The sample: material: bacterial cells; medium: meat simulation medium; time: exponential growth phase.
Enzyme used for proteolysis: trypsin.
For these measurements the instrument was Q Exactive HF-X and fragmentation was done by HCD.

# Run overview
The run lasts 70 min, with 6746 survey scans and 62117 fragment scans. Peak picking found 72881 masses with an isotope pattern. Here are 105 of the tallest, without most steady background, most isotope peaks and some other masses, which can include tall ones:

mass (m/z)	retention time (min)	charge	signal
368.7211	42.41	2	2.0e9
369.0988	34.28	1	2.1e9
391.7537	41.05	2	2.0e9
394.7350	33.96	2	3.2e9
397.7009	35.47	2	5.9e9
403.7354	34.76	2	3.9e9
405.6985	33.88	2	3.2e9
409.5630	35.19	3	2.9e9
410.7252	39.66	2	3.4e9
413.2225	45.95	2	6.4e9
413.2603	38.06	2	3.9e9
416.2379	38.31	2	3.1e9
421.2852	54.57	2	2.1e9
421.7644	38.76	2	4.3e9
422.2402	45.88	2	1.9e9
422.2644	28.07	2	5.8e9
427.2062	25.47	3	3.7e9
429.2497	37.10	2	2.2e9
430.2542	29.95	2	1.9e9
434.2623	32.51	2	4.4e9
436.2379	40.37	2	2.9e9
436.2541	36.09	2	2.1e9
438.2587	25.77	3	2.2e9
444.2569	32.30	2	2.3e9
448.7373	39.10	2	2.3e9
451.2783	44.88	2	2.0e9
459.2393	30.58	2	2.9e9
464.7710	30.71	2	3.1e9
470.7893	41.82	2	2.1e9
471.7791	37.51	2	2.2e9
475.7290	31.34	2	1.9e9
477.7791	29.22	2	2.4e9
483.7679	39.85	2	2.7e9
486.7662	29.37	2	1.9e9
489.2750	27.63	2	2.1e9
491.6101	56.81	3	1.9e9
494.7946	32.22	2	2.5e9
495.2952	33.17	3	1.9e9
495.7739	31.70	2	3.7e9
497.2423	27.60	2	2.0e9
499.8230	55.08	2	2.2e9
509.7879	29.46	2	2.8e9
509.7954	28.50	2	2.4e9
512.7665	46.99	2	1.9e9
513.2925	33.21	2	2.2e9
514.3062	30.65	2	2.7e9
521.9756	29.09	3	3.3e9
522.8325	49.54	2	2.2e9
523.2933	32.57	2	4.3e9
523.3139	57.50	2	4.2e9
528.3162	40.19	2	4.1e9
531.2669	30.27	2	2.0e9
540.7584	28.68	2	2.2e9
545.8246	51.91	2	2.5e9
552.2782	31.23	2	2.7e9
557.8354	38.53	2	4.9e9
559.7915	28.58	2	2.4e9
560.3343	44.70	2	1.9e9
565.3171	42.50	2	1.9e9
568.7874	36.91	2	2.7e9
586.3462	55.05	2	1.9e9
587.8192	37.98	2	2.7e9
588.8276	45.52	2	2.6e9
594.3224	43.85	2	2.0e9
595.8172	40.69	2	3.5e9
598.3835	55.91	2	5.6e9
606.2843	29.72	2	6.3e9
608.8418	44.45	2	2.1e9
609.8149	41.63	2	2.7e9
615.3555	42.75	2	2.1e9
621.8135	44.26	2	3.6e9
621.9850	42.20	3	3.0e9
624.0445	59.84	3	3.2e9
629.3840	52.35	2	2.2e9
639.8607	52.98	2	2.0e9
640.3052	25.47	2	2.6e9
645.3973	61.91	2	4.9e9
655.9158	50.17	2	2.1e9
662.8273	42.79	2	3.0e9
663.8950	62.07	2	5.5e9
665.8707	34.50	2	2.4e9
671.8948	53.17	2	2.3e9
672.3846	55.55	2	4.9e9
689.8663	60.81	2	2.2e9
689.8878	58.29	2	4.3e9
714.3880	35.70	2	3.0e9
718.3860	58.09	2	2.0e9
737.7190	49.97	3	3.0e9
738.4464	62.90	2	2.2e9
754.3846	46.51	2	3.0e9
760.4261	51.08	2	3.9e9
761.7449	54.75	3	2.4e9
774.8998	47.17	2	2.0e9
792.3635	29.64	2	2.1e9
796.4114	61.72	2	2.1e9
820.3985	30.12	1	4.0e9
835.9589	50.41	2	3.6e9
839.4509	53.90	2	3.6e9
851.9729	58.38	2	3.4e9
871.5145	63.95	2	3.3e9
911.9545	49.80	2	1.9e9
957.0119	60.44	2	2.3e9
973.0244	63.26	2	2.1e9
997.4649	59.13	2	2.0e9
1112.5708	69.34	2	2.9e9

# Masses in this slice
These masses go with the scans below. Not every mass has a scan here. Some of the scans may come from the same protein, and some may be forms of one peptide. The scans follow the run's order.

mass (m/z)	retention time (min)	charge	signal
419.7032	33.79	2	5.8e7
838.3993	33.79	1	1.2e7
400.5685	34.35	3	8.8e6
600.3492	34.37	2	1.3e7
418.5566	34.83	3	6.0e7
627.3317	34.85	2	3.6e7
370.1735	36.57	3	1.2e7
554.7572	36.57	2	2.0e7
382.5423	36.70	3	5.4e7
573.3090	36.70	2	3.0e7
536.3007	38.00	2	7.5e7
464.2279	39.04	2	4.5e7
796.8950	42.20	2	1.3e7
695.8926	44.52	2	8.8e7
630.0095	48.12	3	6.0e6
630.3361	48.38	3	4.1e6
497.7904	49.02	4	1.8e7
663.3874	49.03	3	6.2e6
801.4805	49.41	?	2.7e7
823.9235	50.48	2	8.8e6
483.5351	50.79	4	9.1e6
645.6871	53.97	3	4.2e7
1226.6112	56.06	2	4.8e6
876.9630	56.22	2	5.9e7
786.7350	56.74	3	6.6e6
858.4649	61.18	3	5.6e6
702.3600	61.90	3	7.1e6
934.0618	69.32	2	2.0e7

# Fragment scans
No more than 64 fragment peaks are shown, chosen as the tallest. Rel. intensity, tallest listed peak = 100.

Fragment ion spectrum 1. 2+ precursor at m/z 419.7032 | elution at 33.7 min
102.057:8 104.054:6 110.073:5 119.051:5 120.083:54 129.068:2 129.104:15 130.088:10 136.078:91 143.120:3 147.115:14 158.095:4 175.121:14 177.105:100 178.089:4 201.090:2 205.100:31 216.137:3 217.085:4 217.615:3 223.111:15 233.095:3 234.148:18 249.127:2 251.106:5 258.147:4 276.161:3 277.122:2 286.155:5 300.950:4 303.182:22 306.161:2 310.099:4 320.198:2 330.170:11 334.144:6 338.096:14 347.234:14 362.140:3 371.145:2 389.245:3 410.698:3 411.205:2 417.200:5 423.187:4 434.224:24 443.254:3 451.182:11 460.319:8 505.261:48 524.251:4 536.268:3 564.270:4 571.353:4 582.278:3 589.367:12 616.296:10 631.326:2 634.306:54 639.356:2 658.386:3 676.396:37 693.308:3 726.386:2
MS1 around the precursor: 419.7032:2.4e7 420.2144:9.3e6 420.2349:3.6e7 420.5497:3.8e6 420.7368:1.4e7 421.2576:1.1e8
Leading candidate: GFEAMGAR [99%]
Protein: UDP-N-acetylglucosamine 1-carboxyvinyltransferase (murA, A0A2R7ZYJ7)
Fragment matches: 102.057 immonium E; 104.054 immonium M; 120.083 immonium F; 129.068 int. GA; 158.095 y1-NH3; 175.121 y1; 177.105 a2; 201.090 int. EA; 205.100 b2; 217.615 y4^2; 249.127 int. FE-CO; 277.122 int. FE; 286.155 y3-NH3; 303.182 y3; 334.144 b3; 410.698 precursor-H2O^2; 417.200 y4-NH3; 434.224 y4; 505.261 y5; 616.296 y6-H2O; 634.306 y6
Likely also present: YSEILSK/2 at m/z 420.23, with 147.115 y1; 234.148 y2; 251.106 b2; 347.234 y3; 460.319 y4; 589.367 y5; 676.396 y6

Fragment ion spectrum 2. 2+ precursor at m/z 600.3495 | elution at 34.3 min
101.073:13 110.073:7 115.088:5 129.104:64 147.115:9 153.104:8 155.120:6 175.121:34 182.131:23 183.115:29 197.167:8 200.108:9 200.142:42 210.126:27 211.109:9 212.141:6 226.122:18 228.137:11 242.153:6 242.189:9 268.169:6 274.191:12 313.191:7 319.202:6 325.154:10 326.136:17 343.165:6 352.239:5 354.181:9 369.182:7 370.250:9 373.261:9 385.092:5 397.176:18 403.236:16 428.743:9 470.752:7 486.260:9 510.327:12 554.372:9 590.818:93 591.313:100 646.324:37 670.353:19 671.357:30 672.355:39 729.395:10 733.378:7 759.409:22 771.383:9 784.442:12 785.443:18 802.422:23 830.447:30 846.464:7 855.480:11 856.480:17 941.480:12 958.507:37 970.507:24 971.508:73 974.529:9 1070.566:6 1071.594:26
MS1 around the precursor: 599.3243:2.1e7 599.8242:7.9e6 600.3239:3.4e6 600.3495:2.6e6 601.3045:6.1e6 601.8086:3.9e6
Leading candidate: KLQALGADVER [99%]
Protein: UDP-N-acetylglucosamine 1-carboxyvinyltransferase (murA, A0A2R7ZYJ7)
Fragment matches: 101.073 immonium Q; 175.121 y1; 242.153 int. ALG; 242.189 b2; 313.191 int. LQA; 343.165 int. GADV; 352.239 b3-H2O; 370.250 b3; 403.236 y3; 470.752 y9-H2O^2; 554.372 b5; 646.324 y6; 759.409 y7; 830.447 y8; 941.480 y9-NH3; 958.507 y9; 1071.594 y10

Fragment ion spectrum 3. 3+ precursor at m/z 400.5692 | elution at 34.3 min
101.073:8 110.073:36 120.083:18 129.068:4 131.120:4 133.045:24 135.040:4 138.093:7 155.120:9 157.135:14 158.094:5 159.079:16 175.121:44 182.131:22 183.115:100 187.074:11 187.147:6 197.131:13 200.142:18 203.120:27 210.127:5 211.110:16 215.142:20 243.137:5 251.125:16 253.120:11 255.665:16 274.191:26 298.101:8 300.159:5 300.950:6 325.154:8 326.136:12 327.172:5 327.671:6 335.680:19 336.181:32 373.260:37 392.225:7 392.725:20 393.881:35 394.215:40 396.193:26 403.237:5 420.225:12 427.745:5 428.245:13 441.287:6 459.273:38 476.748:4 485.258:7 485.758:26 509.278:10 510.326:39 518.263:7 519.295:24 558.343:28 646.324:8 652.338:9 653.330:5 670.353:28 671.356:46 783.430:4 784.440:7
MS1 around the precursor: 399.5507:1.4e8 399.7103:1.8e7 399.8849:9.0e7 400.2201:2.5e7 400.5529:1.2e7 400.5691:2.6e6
The same neutral mass as scan 2, at another charge and at about the same time. Recurring here: scan 2's y1, y3 and y6.
Leading candidate: KLQALGADVER [90%]
Protein: UDP-N-acetylglucosamine 1-carboxyvinyltransferase (murA, A0A2R7ZYJ7)
Fragment matches: 101.073 immonium Q; 158.094 y1-NH3; 175.121 y1; 251.125 y4-NH3^2; 403.237 y3; 441.287 b4; 518.263 y4; 646.324 y6

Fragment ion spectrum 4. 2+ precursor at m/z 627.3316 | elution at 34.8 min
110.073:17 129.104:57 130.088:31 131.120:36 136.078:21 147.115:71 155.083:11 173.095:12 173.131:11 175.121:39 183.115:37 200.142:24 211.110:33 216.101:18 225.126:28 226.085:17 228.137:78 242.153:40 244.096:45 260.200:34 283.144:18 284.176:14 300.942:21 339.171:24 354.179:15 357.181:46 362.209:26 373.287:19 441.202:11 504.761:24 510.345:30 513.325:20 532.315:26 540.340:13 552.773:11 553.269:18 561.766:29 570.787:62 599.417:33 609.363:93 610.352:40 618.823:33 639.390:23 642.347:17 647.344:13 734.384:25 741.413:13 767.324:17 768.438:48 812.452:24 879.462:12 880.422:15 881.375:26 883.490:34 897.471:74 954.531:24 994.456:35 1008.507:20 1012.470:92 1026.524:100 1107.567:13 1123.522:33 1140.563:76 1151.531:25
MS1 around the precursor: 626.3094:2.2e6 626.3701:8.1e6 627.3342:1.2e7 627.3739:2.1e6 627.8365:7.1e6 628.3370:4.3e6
Leading candidate: INEEEEHLLK [99%]
Protein: UDP-N-acetylglucosamine 1-carboxyvinyltransferase (murA, A0A2R7ZYJ7)
Fragment matches: 110.073 immonium H; 129.104 y1-H2O; 130.088 y1-NH3; 147.115 y1; 200.142 a2; 211.110 b2-NH3; 216.101 int. NE-CO; 226.085 int. NE-H2O; 228.137 b2; 244.096 int. NE; 260.200 y2; 339.171 b3-H2O; 357.181 b3; 373.287 y3; 504.761 y8-H2O^2; 510.345 y4; 570.787 y9^2; 639.390 y5; 768.438 y6; 879.462 y7-H2O; 881.375 b7; 897.471 y7; 994.456 b8; 1008.507 y8-H2O; 1026.524 y8; 1140.563 y9
Likely also present: AGATAAAVWTAHK/2 at m/z 627.84, with 284.176 y2; 642.347 y5; 741.413 y6; 812.452 y7; 883.490 y8; 954.531 y9

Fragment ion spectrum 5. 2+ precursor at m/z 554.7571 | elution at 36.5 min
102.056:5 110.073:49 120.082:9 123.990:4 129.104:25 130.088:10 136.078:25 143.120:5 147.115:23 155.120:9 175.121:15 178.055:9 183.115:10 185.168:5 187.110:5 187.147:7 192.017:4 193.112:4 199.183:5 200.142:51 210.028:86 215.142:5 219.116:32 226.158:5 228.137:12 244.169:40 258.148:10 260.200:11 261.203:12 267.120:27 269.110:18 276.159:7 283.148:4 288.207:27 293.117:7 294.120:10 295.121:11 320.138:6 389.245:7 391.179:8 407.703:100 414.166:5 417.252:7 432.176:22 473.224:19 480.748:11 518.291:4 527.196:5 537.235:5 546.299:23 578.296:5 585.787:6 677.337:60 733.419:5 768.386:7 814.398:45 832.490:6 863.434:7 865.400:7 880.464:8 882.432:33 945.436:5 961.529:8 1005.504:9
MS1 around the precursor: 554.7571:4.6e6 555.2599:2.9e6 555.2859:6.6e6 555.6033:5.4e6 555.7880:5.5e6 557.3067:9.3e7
Leading candidate: YMHMEELR [99%]
Protein: UDP-N-acetylglucosamine 1-carboxyvinyltransferase (murA, A0A2R7ZYJ7)
Fragment matches: 102.056 immonium E; 110.073 immonium H; 136.078 immonium Y; 175.121 y1; 267.120 a2; 269.110 int. MH; 288.207 y2; 407.703 y6^2; 414.166 b3-H2O; 417.252 y3; 432.176 b3; 473.224 y7^2; 527.196 int. HMEE; 546.299 y4; 677.337 y5; 814.398 y6; 945.436 y7
Likely also present: NINSYELEK/2 at m/z 555.29, with 147.115 y1; 228.137 b2; 276.159 y2; 389.245 y3; 518.291 y4; 768.386 y6; 882.432 y7

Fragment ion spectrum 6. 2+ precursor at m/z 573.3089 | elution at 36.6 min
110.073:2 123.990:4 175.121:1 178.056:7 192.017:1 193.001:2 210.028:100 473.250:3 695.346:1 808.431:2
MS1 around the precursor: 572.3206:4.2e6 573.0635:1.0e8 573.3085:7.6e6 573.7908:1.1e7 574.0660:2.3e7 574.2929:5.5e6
Leading candidate: VTHLEYLDR [90%]
Protein: UDP-N-acetylglucosamine 1-carboxyvinyltransferase (murA, A0A2R7ZYJ7)
Fragment matches: 110.073 immonium H; 175.121 y1; 473.250 y7^2; 695.346 y5; 808.431 y6

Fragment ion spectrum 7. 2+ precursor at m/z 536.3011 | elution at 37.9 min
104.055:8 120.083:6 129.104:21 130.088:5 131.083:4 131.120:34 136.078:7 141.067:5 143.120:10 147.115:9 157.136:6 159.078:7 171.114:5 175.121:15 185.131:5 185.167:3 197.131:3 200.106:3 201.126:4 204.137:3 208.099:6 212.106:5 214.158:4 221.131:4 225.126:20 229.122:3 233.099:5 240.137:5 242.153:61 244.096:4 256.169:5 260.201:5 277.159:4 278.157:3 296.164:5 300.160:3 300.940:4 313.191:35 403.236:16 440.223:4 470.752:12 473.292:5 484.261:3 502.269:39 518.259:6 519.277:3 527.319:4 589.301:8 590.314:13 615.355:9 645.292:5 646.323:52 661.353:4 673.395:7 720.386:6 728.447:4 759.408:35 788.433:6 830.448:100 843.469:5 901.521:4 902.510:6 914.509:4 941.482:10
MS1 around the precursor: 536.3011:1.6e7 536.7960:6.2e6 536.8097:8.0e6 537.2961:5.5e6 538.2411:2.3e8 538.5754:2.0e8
Compared with scan 2, the neutral mass is about 128.10 Da lighter. Recurring here: that scan's y1, y3, y6, y7 and y8. Shifted by that mass: that scan's b3 to 242.153 (b2 here).
Leading candidate: LQALGADVER [99%]
Protein: UDP-N-acetylglucosamine 1-carboxyvinyltransferase (murA, A0A2R7ZYJ7)
Fragment matches: 143.120 int. LG-CO; 157.136 int. AL-CO; 171.114 int. LG; 175.121 y1; 185.131 int. AL; 200.106 int. QA; 201.126 int. VE-CO; 214.158 a2; 225.126 b2-NH3; 229.122 int. VE; 242.153 b2; 244.096 int. GAD; 296.164 b3-NH3; 313.191 b3; 403.236 y3; 470.752 y9-H2O^2; 518.259 y4; 589.301 y5; 646.323 y6; 759.408 y7; 830.448 y8; 941.482 y9-NH3
Likely also present: GTADLLPGNSK/2 at m/z 536.79, with 147.115 y1; 159.078 b2; 502.269 y5; 615.355 y6; 843.469 y8; 914.509 y9

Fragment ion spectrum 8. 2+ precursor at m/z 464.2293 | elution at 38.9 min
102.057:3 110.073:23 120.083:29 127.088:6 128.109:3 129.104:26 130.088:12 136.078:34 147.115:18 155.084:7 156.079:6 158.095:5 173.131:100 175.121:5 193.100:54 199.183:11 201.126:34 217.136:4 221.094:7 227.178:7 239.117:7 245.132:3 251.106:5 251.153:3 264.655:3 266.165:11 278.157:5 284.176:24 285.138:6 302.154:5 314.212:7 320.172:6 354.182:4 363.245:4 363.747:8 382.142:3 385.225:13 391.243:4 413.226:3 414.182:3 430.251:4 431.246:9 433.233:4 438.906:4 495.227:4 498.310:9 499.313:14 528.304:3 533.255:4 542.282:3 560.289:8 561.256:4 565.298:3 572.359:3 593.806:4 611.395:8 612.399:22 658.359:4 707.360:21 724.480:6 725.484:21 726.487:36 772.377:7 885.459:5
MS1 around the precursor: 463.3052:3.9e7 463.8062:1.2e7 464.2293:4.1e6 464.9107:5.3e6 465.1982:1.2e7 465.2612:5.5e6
Leading candidate: GYFEFHK [99%]
Protein: UDP-N-acetylglucosamine 1-carboxyvinyltransferase (murA, A0A2R7ZYJ7)
Fragment matches: 102.057 immonium E; 110.073 immonium H; 120.083 immonium F; 129.104 y1-H2O; 130.088 y1-NH3; 136.078 immonium Y; 147.115 y1; 193.100 a2; 221.094 b2; 266.165 y2-H2O; 284.176 y2; 354.182 y5^2; 414.182 int. EFH; 431.246 y3; 542.282 y4-H2O; 560.289 y4; 561.256 int. FEFH; 707.360 y5
Likely also present: SIILITHK/2 at m/z 462.80, with 201.126 b2; 314.212 b3; 385.225 y3; 498.310 y4; 611.395 y5; 724.480 y6

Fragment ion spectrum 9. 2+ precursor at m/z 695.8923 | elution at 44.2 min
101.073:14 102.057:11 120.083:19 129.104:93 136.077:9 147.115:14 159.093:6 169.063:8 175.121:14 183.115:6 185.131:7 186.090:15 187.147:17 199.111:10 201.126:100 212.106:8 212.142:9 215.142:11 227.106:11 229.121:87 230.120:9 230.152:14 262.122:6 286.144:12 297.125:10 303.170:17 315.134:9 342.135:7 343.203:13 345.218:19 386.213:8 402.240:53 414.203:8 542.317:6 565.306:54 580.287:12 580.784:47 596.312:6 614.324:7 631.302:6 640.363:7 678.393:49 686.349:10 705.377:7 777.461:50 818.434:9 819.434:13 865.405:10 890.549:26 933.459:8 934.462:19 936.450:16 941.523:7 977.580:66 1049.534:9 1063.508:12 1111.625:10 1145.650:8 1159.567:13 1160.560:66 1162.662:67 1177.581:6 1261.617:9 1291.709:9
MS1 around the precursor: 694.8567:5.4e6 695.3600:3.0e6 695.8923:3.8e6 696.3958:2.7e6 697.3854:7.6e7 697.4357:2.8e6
Leading candidate: VEGQSLVIYGPTK [99%]
Protein: UDP-N-acetylglucosamine 1-carboxyvinyltransferase (murA, A0A2R7ZYJ7)
Fragment matches: 101.073 immonium Q; 102.057 immonium E; 129.104 y1-H2O; 136.077 immonium Y; 147.115 y1; 186.090 int. GQ; 199.111 int. PT; 201.126 a2; 229.121 b2; 230.152 y2-H2O; 286.144 b3; 297.125 int. EGQ-H2O; 315.134 int. EGQ; 345.218 y3; 402.240 y4; 414.203 b4; 565.306 y5; 596.312 b6-H2O; 614.324 b6; 678.393 y6; 777.461 y7; 890.549 y8; 977.580 y9; 1162.662 y11; 1291.709 y12

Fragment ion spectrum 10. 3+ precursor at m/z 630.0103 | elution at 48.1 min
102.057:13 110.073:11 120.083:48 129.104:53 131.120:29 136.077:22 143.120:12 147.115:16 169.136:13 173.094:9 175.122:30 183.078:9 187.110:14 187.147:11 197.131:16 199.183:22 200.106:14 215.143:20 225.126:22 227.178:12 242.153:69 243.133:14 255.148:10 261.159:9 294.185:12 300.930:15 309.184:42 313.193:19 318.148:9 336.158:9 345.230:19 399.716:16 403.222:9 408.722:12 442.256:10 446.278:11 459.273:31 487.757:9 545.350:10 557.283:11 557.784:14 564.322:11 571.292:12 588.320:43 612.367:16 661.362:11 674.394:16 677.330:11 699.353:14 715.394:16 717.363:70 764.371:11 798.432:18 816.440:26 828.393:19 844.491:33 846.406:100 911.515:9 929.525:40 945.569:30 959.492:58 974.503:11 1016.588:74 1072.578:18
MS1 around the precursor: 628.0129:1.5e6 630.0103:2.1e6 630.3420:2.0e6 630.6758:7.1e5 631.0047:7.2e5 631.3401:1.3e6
Leading candidate: LKEMNVTIIEEENGLR [99%]
Protein: UDP-N-acetylglucosamine 1-carboxyvinyltransferase (murA, A0A2R7ZYJ7)
Fragment matches: 102.057 immonium E; 175.122 y1; 345.230 y3; 399.716 b7-H2O^2; 408.722 b7^2; 459.273 y4; 571.292 y5-NH3; 588.320 y5; 699.353 y6-H2O; 715.394 b6; 717.363 y6; 798.432 b7-H2O; 816.440 b7; 828.393 y7-H2O; 846.406 y7; 911.515 b8-H2O; 929.525 b8; 959.492 y8; 1072.578 y9

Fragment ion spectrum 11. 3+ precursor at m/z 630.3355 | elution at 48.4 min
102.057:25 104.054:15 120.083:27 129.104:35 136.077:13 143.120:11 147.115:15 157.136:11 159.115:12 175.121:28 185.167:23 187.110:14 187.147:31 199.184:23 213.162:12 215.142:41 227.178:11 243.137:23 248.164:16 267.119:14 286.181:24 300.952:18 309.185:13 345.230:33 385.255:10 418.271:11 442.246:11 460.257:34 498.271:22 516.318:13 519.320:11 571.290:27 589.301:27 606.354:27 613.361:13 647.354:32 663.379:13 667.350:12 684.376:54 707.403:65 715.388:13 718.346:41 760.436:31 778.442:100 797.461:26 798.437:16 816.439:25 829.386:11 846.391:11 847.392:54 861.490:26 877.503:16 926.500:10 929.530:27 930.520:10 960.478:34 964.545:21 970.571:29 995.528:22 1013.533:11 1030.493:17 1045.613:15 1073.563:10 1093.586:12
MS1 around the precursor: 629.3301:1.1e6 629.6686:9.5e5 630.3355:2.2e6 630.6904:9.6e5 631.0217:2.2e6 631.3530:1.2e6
Against scan 10, the neutral mass is about 0.98 Da heavier. Recurring here: scan 10's b6, b7, b8, y1 and y3. Moved by the same mass: that scan's y4 to 460.257, y5 to 589.301, y6 to 718.346, y7 to 847.392, y8 to 960.478.
Leading candidate: LKEMNVTIIEEEN(deam)GLR [98%]
Protein: UDP-N-acetylglucosamine 1-carboxyvinyltransferase (murA, A0A2R7ZYJ7)
Fragment matches: 102.057 immonium E; 104.054 immonium M; 175.121 y1; 345.230 y3; 442.246 y4-H2O; 460.257 y4; 571.290 y5-H2O; 589.301 y5; 715.388 b6; 718.346 y6; 816.439 b7; 829.386 y7-H2O; 847.392 y7; 929.530 b8; 960.478 y8; 1073.563 y9

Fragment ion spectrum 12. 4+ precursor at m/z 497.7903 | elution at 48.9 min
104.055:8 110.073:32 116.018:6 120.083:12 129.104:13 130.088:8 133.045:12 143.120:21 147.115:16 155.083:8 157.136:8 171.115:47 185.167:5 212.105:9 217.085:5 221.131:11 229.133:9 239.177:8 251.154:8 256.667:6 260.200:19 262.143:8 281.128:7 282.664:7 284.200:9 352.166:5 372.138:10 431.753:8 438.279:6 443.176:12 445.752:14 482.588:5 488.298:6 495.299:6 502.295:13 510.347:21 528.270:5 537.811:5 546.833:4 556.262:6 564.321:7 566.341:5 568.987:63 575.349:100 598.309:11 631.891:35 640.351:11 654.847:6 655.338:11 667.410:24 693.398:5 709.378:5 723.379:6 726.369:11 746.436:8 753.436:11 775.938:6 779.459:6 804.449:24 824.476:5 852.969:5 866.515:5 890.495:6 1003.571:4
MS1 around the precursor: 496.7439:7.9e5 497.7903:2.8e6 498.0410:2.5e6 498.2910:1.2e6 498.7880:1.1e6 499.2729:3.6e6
Leading candidate: VALPGGC(cam)AIGTRPIDLHLK [99%]
Protein: UDP-N-acetylglucosamine 1-carboxyvinyltransferase (murA, A0A2R7ZYJ7)
Fragment matches: 110.073 immonium H; 129.104 y1-H2O; 130.088 y1-NH3; 133.045 immonium C(cam); 143.120 a2; 147.115 y1; 155.083 int. PG; 171.115 b2; 212.105 int. PGG; 251.154 int. LH; 260.200 y2; 284.200 b3; 372.138 int. PGGC(cam); 438.279 b5; 443.176 int. PGGC(cam)A; 495.299 b6; 510.347 y4; 546.833 y9^2; 556.262 int. PGGC(cam)AI; 566.341 y10-H2O^2; 568.987 y16^3; 575.349 y10^2; 631.891 y11^2; 655.338 b7; 667.410 y12^2; 726.369 b8; 775.938 y14^2; 804.449 y15^2; 852.969 y16^2

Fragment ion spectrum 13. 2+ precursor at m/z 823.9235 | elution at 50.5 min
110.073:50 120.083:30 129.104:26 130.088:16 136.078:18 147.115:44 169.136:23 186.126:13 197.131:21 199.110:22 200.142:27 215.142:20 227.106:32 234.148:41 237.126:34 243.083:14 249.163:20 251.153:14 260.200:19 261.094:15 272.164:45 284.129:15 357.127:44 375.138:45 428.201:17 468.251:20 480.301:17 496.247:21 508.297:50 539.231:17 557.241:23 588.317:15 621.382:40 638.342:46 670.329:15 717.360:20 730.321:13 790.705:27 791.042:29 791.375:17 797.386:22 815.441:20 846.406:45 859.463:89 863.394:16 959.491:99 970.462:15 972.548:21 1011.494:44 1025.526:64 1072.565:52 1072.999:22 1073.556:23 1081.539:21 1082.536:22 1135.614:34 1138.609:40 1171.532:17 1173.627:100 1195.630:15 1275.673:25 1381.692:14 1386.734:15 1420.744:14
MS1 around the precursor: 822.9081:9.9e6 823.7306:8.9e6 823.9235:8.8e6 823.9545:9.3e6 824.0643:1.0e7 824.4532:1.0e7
Relative to scan 10, the neutral mass is about 241.18 Da lighter. The peaks in common include that scan's y5, y6, y7 and y8.
Leading candidate: EMNVTIIEEENGLR [90%]
Protein: UDP-N-acetylglucosamine 1-carboxyvinyltransferase (murA, A0A2R7ZYJ7)
Fragment matches: 243.083 b2-H2O; 261.094 b2; 357.127 b3-H2O; 375.138 b3; 557.241 b5-H2O; 588.317 y5; 670.329 b6-H2O; 717.360 y6; 846.406 y7; 959.491 y8; 1171.532 b10-NH3; 1173.627 y10; 1386.734 y12
Likely also present: TGLVHISEVSDTFIK/2 at m/z 823.46, with 147.115 y1; 260.200 y2; 272.164 b3; 508.297 b5; 621.382 b6; 1025.526 y9; 1138.609 y10; 1275.673 y11

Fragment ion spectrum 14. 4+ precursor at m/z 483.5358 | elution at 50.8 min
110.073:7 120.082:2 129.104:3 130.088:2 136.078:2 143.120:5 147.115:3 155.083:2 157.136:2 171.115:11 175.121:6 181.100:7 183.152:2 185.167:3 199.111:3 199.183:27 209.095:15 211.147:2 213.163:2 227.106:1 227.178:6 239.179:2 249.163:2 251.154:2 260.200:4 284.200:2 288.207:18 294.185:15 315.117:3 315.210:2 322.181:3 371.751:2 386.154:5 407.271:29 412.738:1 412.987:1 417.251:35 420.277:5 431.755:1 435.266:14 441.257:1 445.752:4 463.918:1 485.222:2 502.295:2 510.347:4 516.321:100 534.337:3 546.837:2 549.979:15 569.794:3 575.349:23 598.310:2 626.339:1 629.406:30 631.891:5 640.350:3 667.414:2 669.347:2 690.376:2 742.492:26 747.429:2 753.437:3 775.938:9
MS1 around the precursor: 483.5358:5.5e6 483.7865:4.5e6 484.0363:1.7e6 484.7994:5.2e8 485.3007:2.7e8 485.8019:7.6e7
Relative to scan 12, this peptide measures about 57.02 Da lighter. Recurring here: that scan's b3, y1, y2, y4, y9^2, y10^2, y11^2 and y12^2. Shifted by that mass, divided by the ion's charge: scan 12's b7 to 598.310, b8 to 669.347, y14^2 to 747.429, y15^2 to 775.938, y16^3 to 549.979.
Leading candidate: VALPGGCAIGTRPIDLHLK [99%]
Protein: UDP-N-acetylglucosamine 1-carboxyvinyltransferase (murA, A0A2R7ZYJ7)
Fragment matches: 110.073 immonium H; 129.104 y1-H2O; 130.088 y1-NH3; 143.120 a2; 147.115 y1; 171.115 b2; 260.200 y2; 284.200 b3; 412.738 y16^4; 412.987 y16^4+i; 510.347 y4; 546.837 y9^2; 549.979 y16^3; 575.349 y10^2; 598.310 b7; 631.891 y11^2; 667.414 y12^2; 669.347 b8; 747.429 y14^2; 775.938 y15^2

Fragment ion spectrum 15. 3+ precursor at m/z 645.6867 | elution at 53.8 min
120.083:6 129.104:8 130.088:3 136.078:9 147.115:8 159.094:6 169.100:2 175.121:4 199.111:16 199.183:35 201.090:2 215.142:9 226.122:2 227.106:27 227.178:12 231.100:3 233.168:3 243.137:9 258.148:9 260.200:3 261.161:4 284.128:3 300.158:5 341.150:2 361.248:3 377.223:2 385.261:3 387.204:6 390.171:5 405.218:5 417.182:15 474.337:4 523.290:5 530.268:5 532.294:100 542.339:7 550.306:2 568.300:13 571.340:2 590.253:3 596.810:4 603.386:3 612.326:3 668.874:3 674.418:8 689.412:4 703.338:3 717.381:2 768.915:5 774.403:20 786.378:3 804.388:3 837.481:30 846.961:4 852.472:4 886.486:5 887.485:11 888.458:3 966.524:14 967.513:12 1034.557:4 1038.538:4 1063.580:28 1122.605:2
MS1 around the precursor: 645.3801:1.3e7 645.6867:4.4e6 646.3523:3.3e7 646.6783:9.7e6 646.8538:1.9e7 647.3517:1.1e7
Leading candidate: IEGVAELTGVEHSIIPDR [90%]
Protein: UDP-N-acetylglucosamine 1-carboxyvinyltransferase (murA, A0A2R7ZYJ7)
Fragment matches: 175.121 y1; 215.142 a2; 243.137 b2; 300.158 b3; 387.204 y3; 612.326 y11^2; 668.874 y12^2; 768.915 y14^2; 846.961 y16^2; 1122.605 y10
Likely also present: VGPADYFPALNK/2 at m/z 646.35, with 147.115 y1; 261.161 y2; 542.339 y5; 689.412 y6; 852.472 y7; 1038.538 y9

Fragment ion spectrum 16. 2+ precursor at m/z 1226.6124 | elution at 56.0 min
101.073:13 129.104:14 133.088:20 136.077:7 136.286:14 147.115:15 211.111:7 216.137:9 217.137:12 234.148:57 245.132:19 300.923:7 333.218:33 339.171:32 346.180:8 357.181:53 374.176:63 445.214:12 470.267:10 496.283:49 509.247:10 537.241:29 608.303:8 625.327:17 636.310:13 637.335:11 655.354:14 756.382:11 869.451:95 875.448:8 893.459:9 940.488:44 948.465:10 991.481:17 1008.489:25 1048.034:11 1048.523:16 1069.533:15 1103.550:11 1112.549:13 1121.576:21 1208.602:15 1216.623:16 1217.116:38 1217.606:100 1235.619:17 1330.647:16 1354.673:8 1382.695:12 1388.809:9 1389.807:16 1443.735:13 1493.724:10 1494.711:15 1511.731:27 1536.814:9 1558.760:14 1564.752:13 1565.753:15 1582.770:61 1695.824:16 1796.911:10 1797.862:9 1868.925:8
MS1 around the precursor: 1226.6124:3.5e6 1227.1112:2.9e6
Leading candidate: EVQINATHDLNFEAPFEYVSK picked at isotope +1 [99%]
Protein: UDP-N-acetylglucosamine 1-carboxyvinyltransferase (murA, A0A2R7ZYJ7)
Fragment matches: 101.073 immonium Q; 129.104 y1-H2O; 136.077 immonium Y; 147.115 y1; 211.111 b2-H2O; 216.137 y2-H2O; 217.137 int. PF-CO; 234.148 y2; 245.132 int. PF; 333.218 y3; 339.171 b3-H2O; 357.181 b3; 374.176 int. PFE; 445.214 int. FEAP; 470.267 b4; 496.283 y4; 537.241 int. PFEY; 608.303 y5-NH3; 625.327 y5; 636.310 int. PFEYV; 637.335 b6-H2O; 655.354 b6; 869.451 y7; 875.448 b8-H2O; 893.459 b8; 940.488 y8; 991.481 y17^2; 1008.489 b9; 1069.533 y9; 1121.576 b10; 1217.116 precursor-H2O^2; 1217.606 b11-H2O; 1235.619 b11; 1330.647 y11; 1382.695 b12; 1443.735 y12; 1493.724 b13-H2O; 1494.711 b13-NH3; 1511.731 b13; 1558.760 y13; 1564.752 b14-H2O; 1565.753 b14-NH3; 1582.770 b14; 1695.824 y14

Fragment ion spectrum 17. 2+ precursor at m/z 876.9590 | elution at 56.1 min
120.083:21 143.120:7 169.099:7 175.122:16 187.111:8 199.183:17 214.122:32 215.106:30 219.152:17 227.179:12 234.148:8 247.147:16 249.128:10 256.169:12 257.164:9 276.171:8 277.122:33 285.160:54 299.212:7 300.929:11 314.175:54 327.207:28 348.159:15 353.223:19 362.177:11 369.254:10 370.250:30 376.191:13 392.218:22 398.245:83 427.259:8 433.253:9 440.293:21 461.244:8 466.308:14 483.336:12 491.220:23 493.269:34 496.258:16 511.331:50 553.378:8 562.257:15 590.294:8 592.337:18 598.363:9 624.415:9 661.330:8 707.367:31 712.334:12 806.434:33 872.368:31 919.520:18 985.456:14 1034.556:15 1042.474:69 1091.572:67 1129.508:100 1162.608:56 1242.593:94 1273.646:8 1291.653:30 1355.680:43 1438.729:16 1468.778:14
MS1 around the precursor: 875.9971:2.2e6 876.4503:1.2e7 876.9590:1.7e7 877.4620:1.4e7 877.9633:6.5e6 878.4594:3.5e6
Leading candidate: AAAALILSGLC(cam)SEGYTR [90%]
Protein: UDP-N-acetylglucosamine 1-carboxyvinyltransferase (murA, A0A2R7ZYJ7)
Fragment matches: 175.122 y1; 199.183 int. LI-CO; 214.122 b3; 227.179 int. LI; 256.169 int. AAL; 257.164 a4; 276.171 y2; 285.160 b4; 327.207 int. AAAL; 369.254 int. AALI; 370.250 a5; 398.245 b5; 483.336 a6; 496.258 y4; 511.331 b6; 624.415 b7; 712.334 y6; 872.368 y7; 985.456 y8; 1042.474 y9; 1129.508 y10; 1242.593 y11; 1355.680 y12; 1468.778 y13
Likely also present: VDVFEAGDIVDVTGTSK/2 at m/z 876.45, with 215.106 b2; 234.148 y2; 314.175 b3; 392.218 y4; 461.244 b4; 493.269 y5; 590.294 b5; 592.337 y6; 661.330 b6; 707.367 y7; 806.434 y8; 919.520 y9; 1034.556 y10; 1091.572 y11; 1162.608 y12; 1291.653 y13; 1438.729 y14

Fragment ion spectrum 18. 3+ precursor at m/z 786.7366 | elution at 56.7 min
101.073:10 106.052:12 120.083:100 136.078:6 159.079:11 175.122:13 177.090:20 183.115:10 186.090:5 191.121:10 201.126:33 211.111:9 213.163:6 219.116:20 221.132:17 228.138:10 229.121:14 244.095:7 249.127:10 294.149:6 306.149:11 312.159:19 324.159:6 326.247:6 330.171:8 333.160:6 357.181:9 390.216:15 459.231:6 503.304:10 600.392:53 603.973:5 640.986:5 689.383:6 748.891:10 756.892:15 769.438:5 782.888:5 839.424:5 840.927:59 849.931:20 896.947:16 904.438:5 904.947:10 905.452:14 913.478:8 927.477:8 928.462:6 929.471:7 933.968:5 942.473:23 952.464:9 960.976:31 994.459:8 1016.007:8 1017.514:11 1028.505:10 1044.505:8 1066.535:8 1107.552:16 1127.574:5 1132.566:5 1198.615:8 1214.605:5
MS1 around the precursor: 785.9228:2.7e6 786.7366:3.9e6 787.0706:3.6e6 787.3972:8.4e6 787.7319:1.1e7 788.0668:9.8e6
Leading candidate: INEEEEHLLKEAELDQIFAS picked at isotope +1 [99%]
Protein: UDP-N-acetylglucosamine 1-carboxyvinyltransferase (murA, A0A2R7ZYJ7)
Fragment matches: 101.073 immonium Q; 106.052 y1; 120.083 immonium F; 159.079 y2-H2O; 177.090 y2; 211.111 b2-NH3; 228.138 b2; 306.149 y3-H2O; 324.159 y3; 357.181 b3; 782.888 b13^2; 839.424 b14^2; 896.947 b15^2; 927.477 y16-H2O^2; 952.464 b16-NH3^2; 960.976 b16^2; 994.459 b8; 1017.514 b17^2; 1107.552 b9

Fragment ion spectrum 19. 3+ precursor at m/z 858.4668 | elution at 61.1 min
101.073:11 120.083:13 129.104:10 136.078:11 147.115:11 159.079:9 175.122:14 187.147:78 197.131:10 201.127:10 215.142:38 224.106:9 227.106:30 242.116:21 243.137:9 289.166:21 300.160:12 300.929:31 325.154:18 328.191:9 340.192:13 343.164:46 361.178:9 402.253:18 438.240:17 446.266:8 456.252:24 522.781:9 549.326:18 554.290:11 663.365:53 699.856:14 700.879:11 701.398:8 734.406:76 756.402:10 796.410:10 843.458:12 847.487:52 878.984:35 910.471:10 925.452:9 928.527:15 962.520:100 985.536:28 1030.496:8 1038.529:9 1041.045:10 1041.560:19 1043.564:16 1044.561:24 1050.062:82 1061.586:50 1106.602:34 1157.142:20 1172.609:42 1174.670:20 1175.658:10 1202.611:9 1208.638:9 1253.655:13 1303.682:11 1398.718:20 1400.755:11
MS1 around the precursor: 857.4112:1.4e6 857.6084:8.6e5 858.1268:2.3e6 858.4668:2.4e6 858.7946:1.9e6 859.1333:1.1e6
Leading candidate: GTTTIENVAREPEIVDLANFLNR picked at isotope +1 [99%]
Protein: UDP-N-acetylglucosamine 1-carboxyvinyltransferase (murA, A0A2R7ZYJ7)
Fragment matches: 120.083 immonium F; 159.079 b2; 175.122 y1; 187.147 int. TI-CO; 197.131 int. TI-H2O; 215.142 int. TI; 227.106 int. EP; 242.116 b3-H2O; 243.137 int. IE; 289.166 y2; 300.160 int. DLA; 328.191 int. IVD; 340.192 int. PEI; 343.164 b4-H2O; 361.178 b4; 402.253 y3; 456.252 b5-H2O; 522.781 y9-NH3^2; 549.326 y4; 554.290 int. PEIVD; 663.365 y5; 699.856 b13^2; 700.879 y12^2; 734.406 y6; 756.402 b14^2; 843.458 y14^2; 847.487 y7; 878.984 y15^2; 928.527 y16^2; 962.520 y8; 985.536 y17^2; 1041.045 y18-H2O^2; 1041.560 y18-NH3^2; 1043.564 b10; 1044.561 y9-NH3; 1050.062 y18^2; 1061.586 y9; 1106.602 y19^2; 1157.142 y20^2; 1172.609 b11; 1174.670 y10; 1398.718 b13; 1400.755 y12

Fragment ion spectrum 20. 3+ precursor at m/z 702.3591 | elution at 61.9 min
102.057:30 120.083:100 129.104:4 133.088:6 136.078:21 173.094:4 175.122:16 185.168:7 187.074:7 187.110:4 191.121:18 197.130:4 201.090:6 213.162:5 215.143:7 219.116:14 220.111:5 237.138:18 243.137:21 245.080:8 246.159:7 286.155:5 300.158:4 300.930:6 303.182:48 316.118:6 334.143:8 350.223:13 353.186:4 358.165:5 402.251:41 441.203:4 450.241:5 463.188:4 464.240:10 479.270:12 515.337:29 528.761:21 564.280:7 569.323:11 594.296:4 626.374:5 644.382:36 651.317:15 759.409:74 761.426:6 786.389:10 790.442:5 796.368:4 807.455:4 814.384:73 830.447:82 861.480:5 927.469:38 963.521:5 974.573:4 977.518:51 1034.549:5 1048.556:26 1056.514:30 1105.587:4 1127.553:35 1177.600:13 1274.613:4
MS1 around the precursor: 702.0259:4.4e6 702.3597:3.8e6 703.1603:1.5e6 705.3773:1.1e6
Leading candidate: VHIEN(deam)GYIEAFADELVGAR picked at isotope +1 [90%]
Protein: UDP-N-acetylglucosamine 1-carboxyvinyltransferase (murA, A0A2R7ZYJ7)
Fragment matches: 102.057 immonium E; 120.083 immonium F; 136.078 immonium Y; 173.094 int. EA-CO; 175.122 y1; 185.168 int. LV-CO; 187.074 int. AD; 191.121 int. AF-CO; 201.090 int. EA; 213.162 int. LV; 215.143 int. IE-CO; 219.116 int. AF; 237.138 b2; 243.137 int. IE; 245.080 int. EN(deam); 246.159 y2; 286.155 y3-NH3; 303.182 y3; 316.118 int. ADE; 334.143 int. FAD; 350.223 b3; 358.165 int. IEN(deam); 402.251 y4; 463.188 int. FADE; 464.240 b8^2; 479.270 b4; 515.337 y5; 528.761 b9^2; 564.280 b10^2; 594.296 b5; 626.374 y6-H2O; 644.382 y6; 651.317 b6; 759.409 y7; 786.389 a7; 796.368 b7-H2O; 814.384 b7; 830.447 y8; 927.469 b8; 977.518 y9; 1048.556 y10; 1056.514 b9; 1127.553 b10; 1177.600 y11; 1274.613 b11

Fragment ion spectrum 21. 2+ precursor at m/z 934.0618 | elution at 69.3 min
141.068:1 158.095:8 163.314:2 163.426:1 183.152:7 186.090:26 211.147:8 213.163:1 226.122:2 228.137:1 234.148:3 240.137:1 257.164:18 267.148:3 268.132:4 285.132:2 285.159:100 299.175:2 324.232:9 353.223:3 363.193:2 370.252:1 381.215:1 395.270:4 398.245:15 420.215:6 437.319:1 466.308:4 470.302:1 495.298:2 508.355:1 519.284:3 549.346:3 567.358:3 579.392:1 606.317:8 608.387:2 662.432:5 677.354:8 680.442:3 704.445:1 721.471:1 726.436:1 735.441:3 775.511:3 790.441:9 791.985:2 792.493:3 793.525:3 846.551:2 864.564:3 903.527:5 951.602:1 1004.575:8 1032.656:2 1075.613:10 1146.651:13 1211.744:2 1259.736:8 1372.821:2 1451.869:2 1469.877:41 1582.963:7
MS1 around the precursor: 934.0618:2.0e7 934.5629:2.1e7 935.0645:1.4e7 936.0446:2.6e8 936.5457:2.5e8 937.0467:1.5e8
Leading candidate: NAVLPILAATILASVGESK [99%]
Protein: UDP-N-acetylglucosamine 1-carboxyvinyltransferase (murA, A0A2R7ZYJ7)
Fragment matches: 158.095 a2; 183.152 int. LP-CO; 186.090 b2; 211.147 int. LP; 213.163 int. VL; 234.148 y2; 257.164 a3; 267.148 b3-H2O; 268.132 b3-NH3; 285.159 b3; 324.232 int. LPI; 363.193 y3; 370.252 a4; 381.215 b4-NH3; 395.270 int. PILA; 398.245 b4; 420.215 y4; 437.319 int. LPIL; 466.308 int. PILAA; 495.298 b5; 519.284 y5; 567.358 int. PILAAT; 606.317 y6; 608.387 b6; 677.354 y7; 704.445 b7-NH3; 721.471 b7; 726.436 y15-H2O^2; 735.441 y15^2; 790.441 y8; 791.985 y16^2; 792.493 y16^2+i; 903.527 y9; 1004.575 y10; 1075.613 y11; 1146.651 y12; 1259.736 y13; 1372.821 y14; 1451.869 y15-H2O; 1469.877 y15; 1582.963 y16

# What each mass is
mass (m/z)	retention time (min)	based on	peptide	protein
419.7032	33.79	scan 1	GFEAMGAR	murA
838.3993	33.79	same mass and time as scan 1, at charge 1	GFEAMGAR	murA
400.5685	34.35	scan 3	KLQALGADVER	murA
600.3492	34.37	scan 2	KLQALGADVER	murA
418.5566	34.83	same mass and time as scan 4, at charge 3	INEEEEHLLK	murA
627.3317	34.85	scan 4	INEEEEHLLK	murA
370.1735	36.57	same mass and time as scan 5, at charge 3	YMHMEELR	murA
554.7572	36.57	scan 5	YMHMEELR	murA
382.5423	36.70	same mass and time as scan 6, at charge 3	VTHLEYLDR	murA
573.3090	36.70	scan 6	VTHLEYLDR	murA
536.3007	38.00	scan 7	LQALGADVER	murA
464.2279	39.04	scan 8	GYFEFHK	murA
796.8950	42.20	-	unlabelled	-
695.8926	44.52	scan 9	VEGQSLVIYGPTK	murA
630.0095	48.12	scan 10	LKEMNVTIIEEENGLR	murA
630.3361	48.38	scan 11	LKEMNVTIIEEEN(deam)GLR	murA
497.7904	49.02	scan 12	VALPGGC(cam)AIGTRPIDLHLK	murA
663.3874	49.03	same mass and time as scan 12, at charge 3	VALPGGC(cam)AIGTRPIDLHLK	murA
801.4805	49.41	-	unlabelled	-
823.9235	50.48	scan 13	EMNVTIIEEENGLR	murA
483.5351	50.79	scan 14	VALPGGCAIGTRPIDLHLK	murA
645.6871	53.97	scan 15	IEGVAELTGVEHSIIPDR	murA
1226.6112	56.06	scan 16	EVQINATHDLNFEAPFEYVSK picked at isotope +1	murA
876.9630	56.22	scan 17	AAAALILSGLC(cam)SEGYTR	murA
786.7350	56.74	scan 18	INEEEEHLLKEAELDQIFAS picked at isotope +1	murA
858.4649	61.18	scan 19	GTTTIENVAREPEIVDLANFLNR picked at isotope +1	murA
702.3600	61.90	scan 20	VHIEN(deam)GYIEAFADELVGAR picked at isotope +1	murA
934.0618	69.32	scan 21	NAVLPILAATILASVGESK	murA

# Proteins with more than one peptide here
- Scans 1, 2, 3, 4, 5, 6, 7, 8, 9, 10, 11, 12, 13, 14, 15, 16, 17, 18, 19, 20 and 21: 18 peptides of UDP-N-acetylglucosamine 1-carboxyvinyltransferase (murA, A0A2R7ZYJ7). These scans cover residues 23-41, 73-93, 113-158, 181-203, 218-235, 269-284, 334-341, 349-361 and 374-437 of its 437 residues.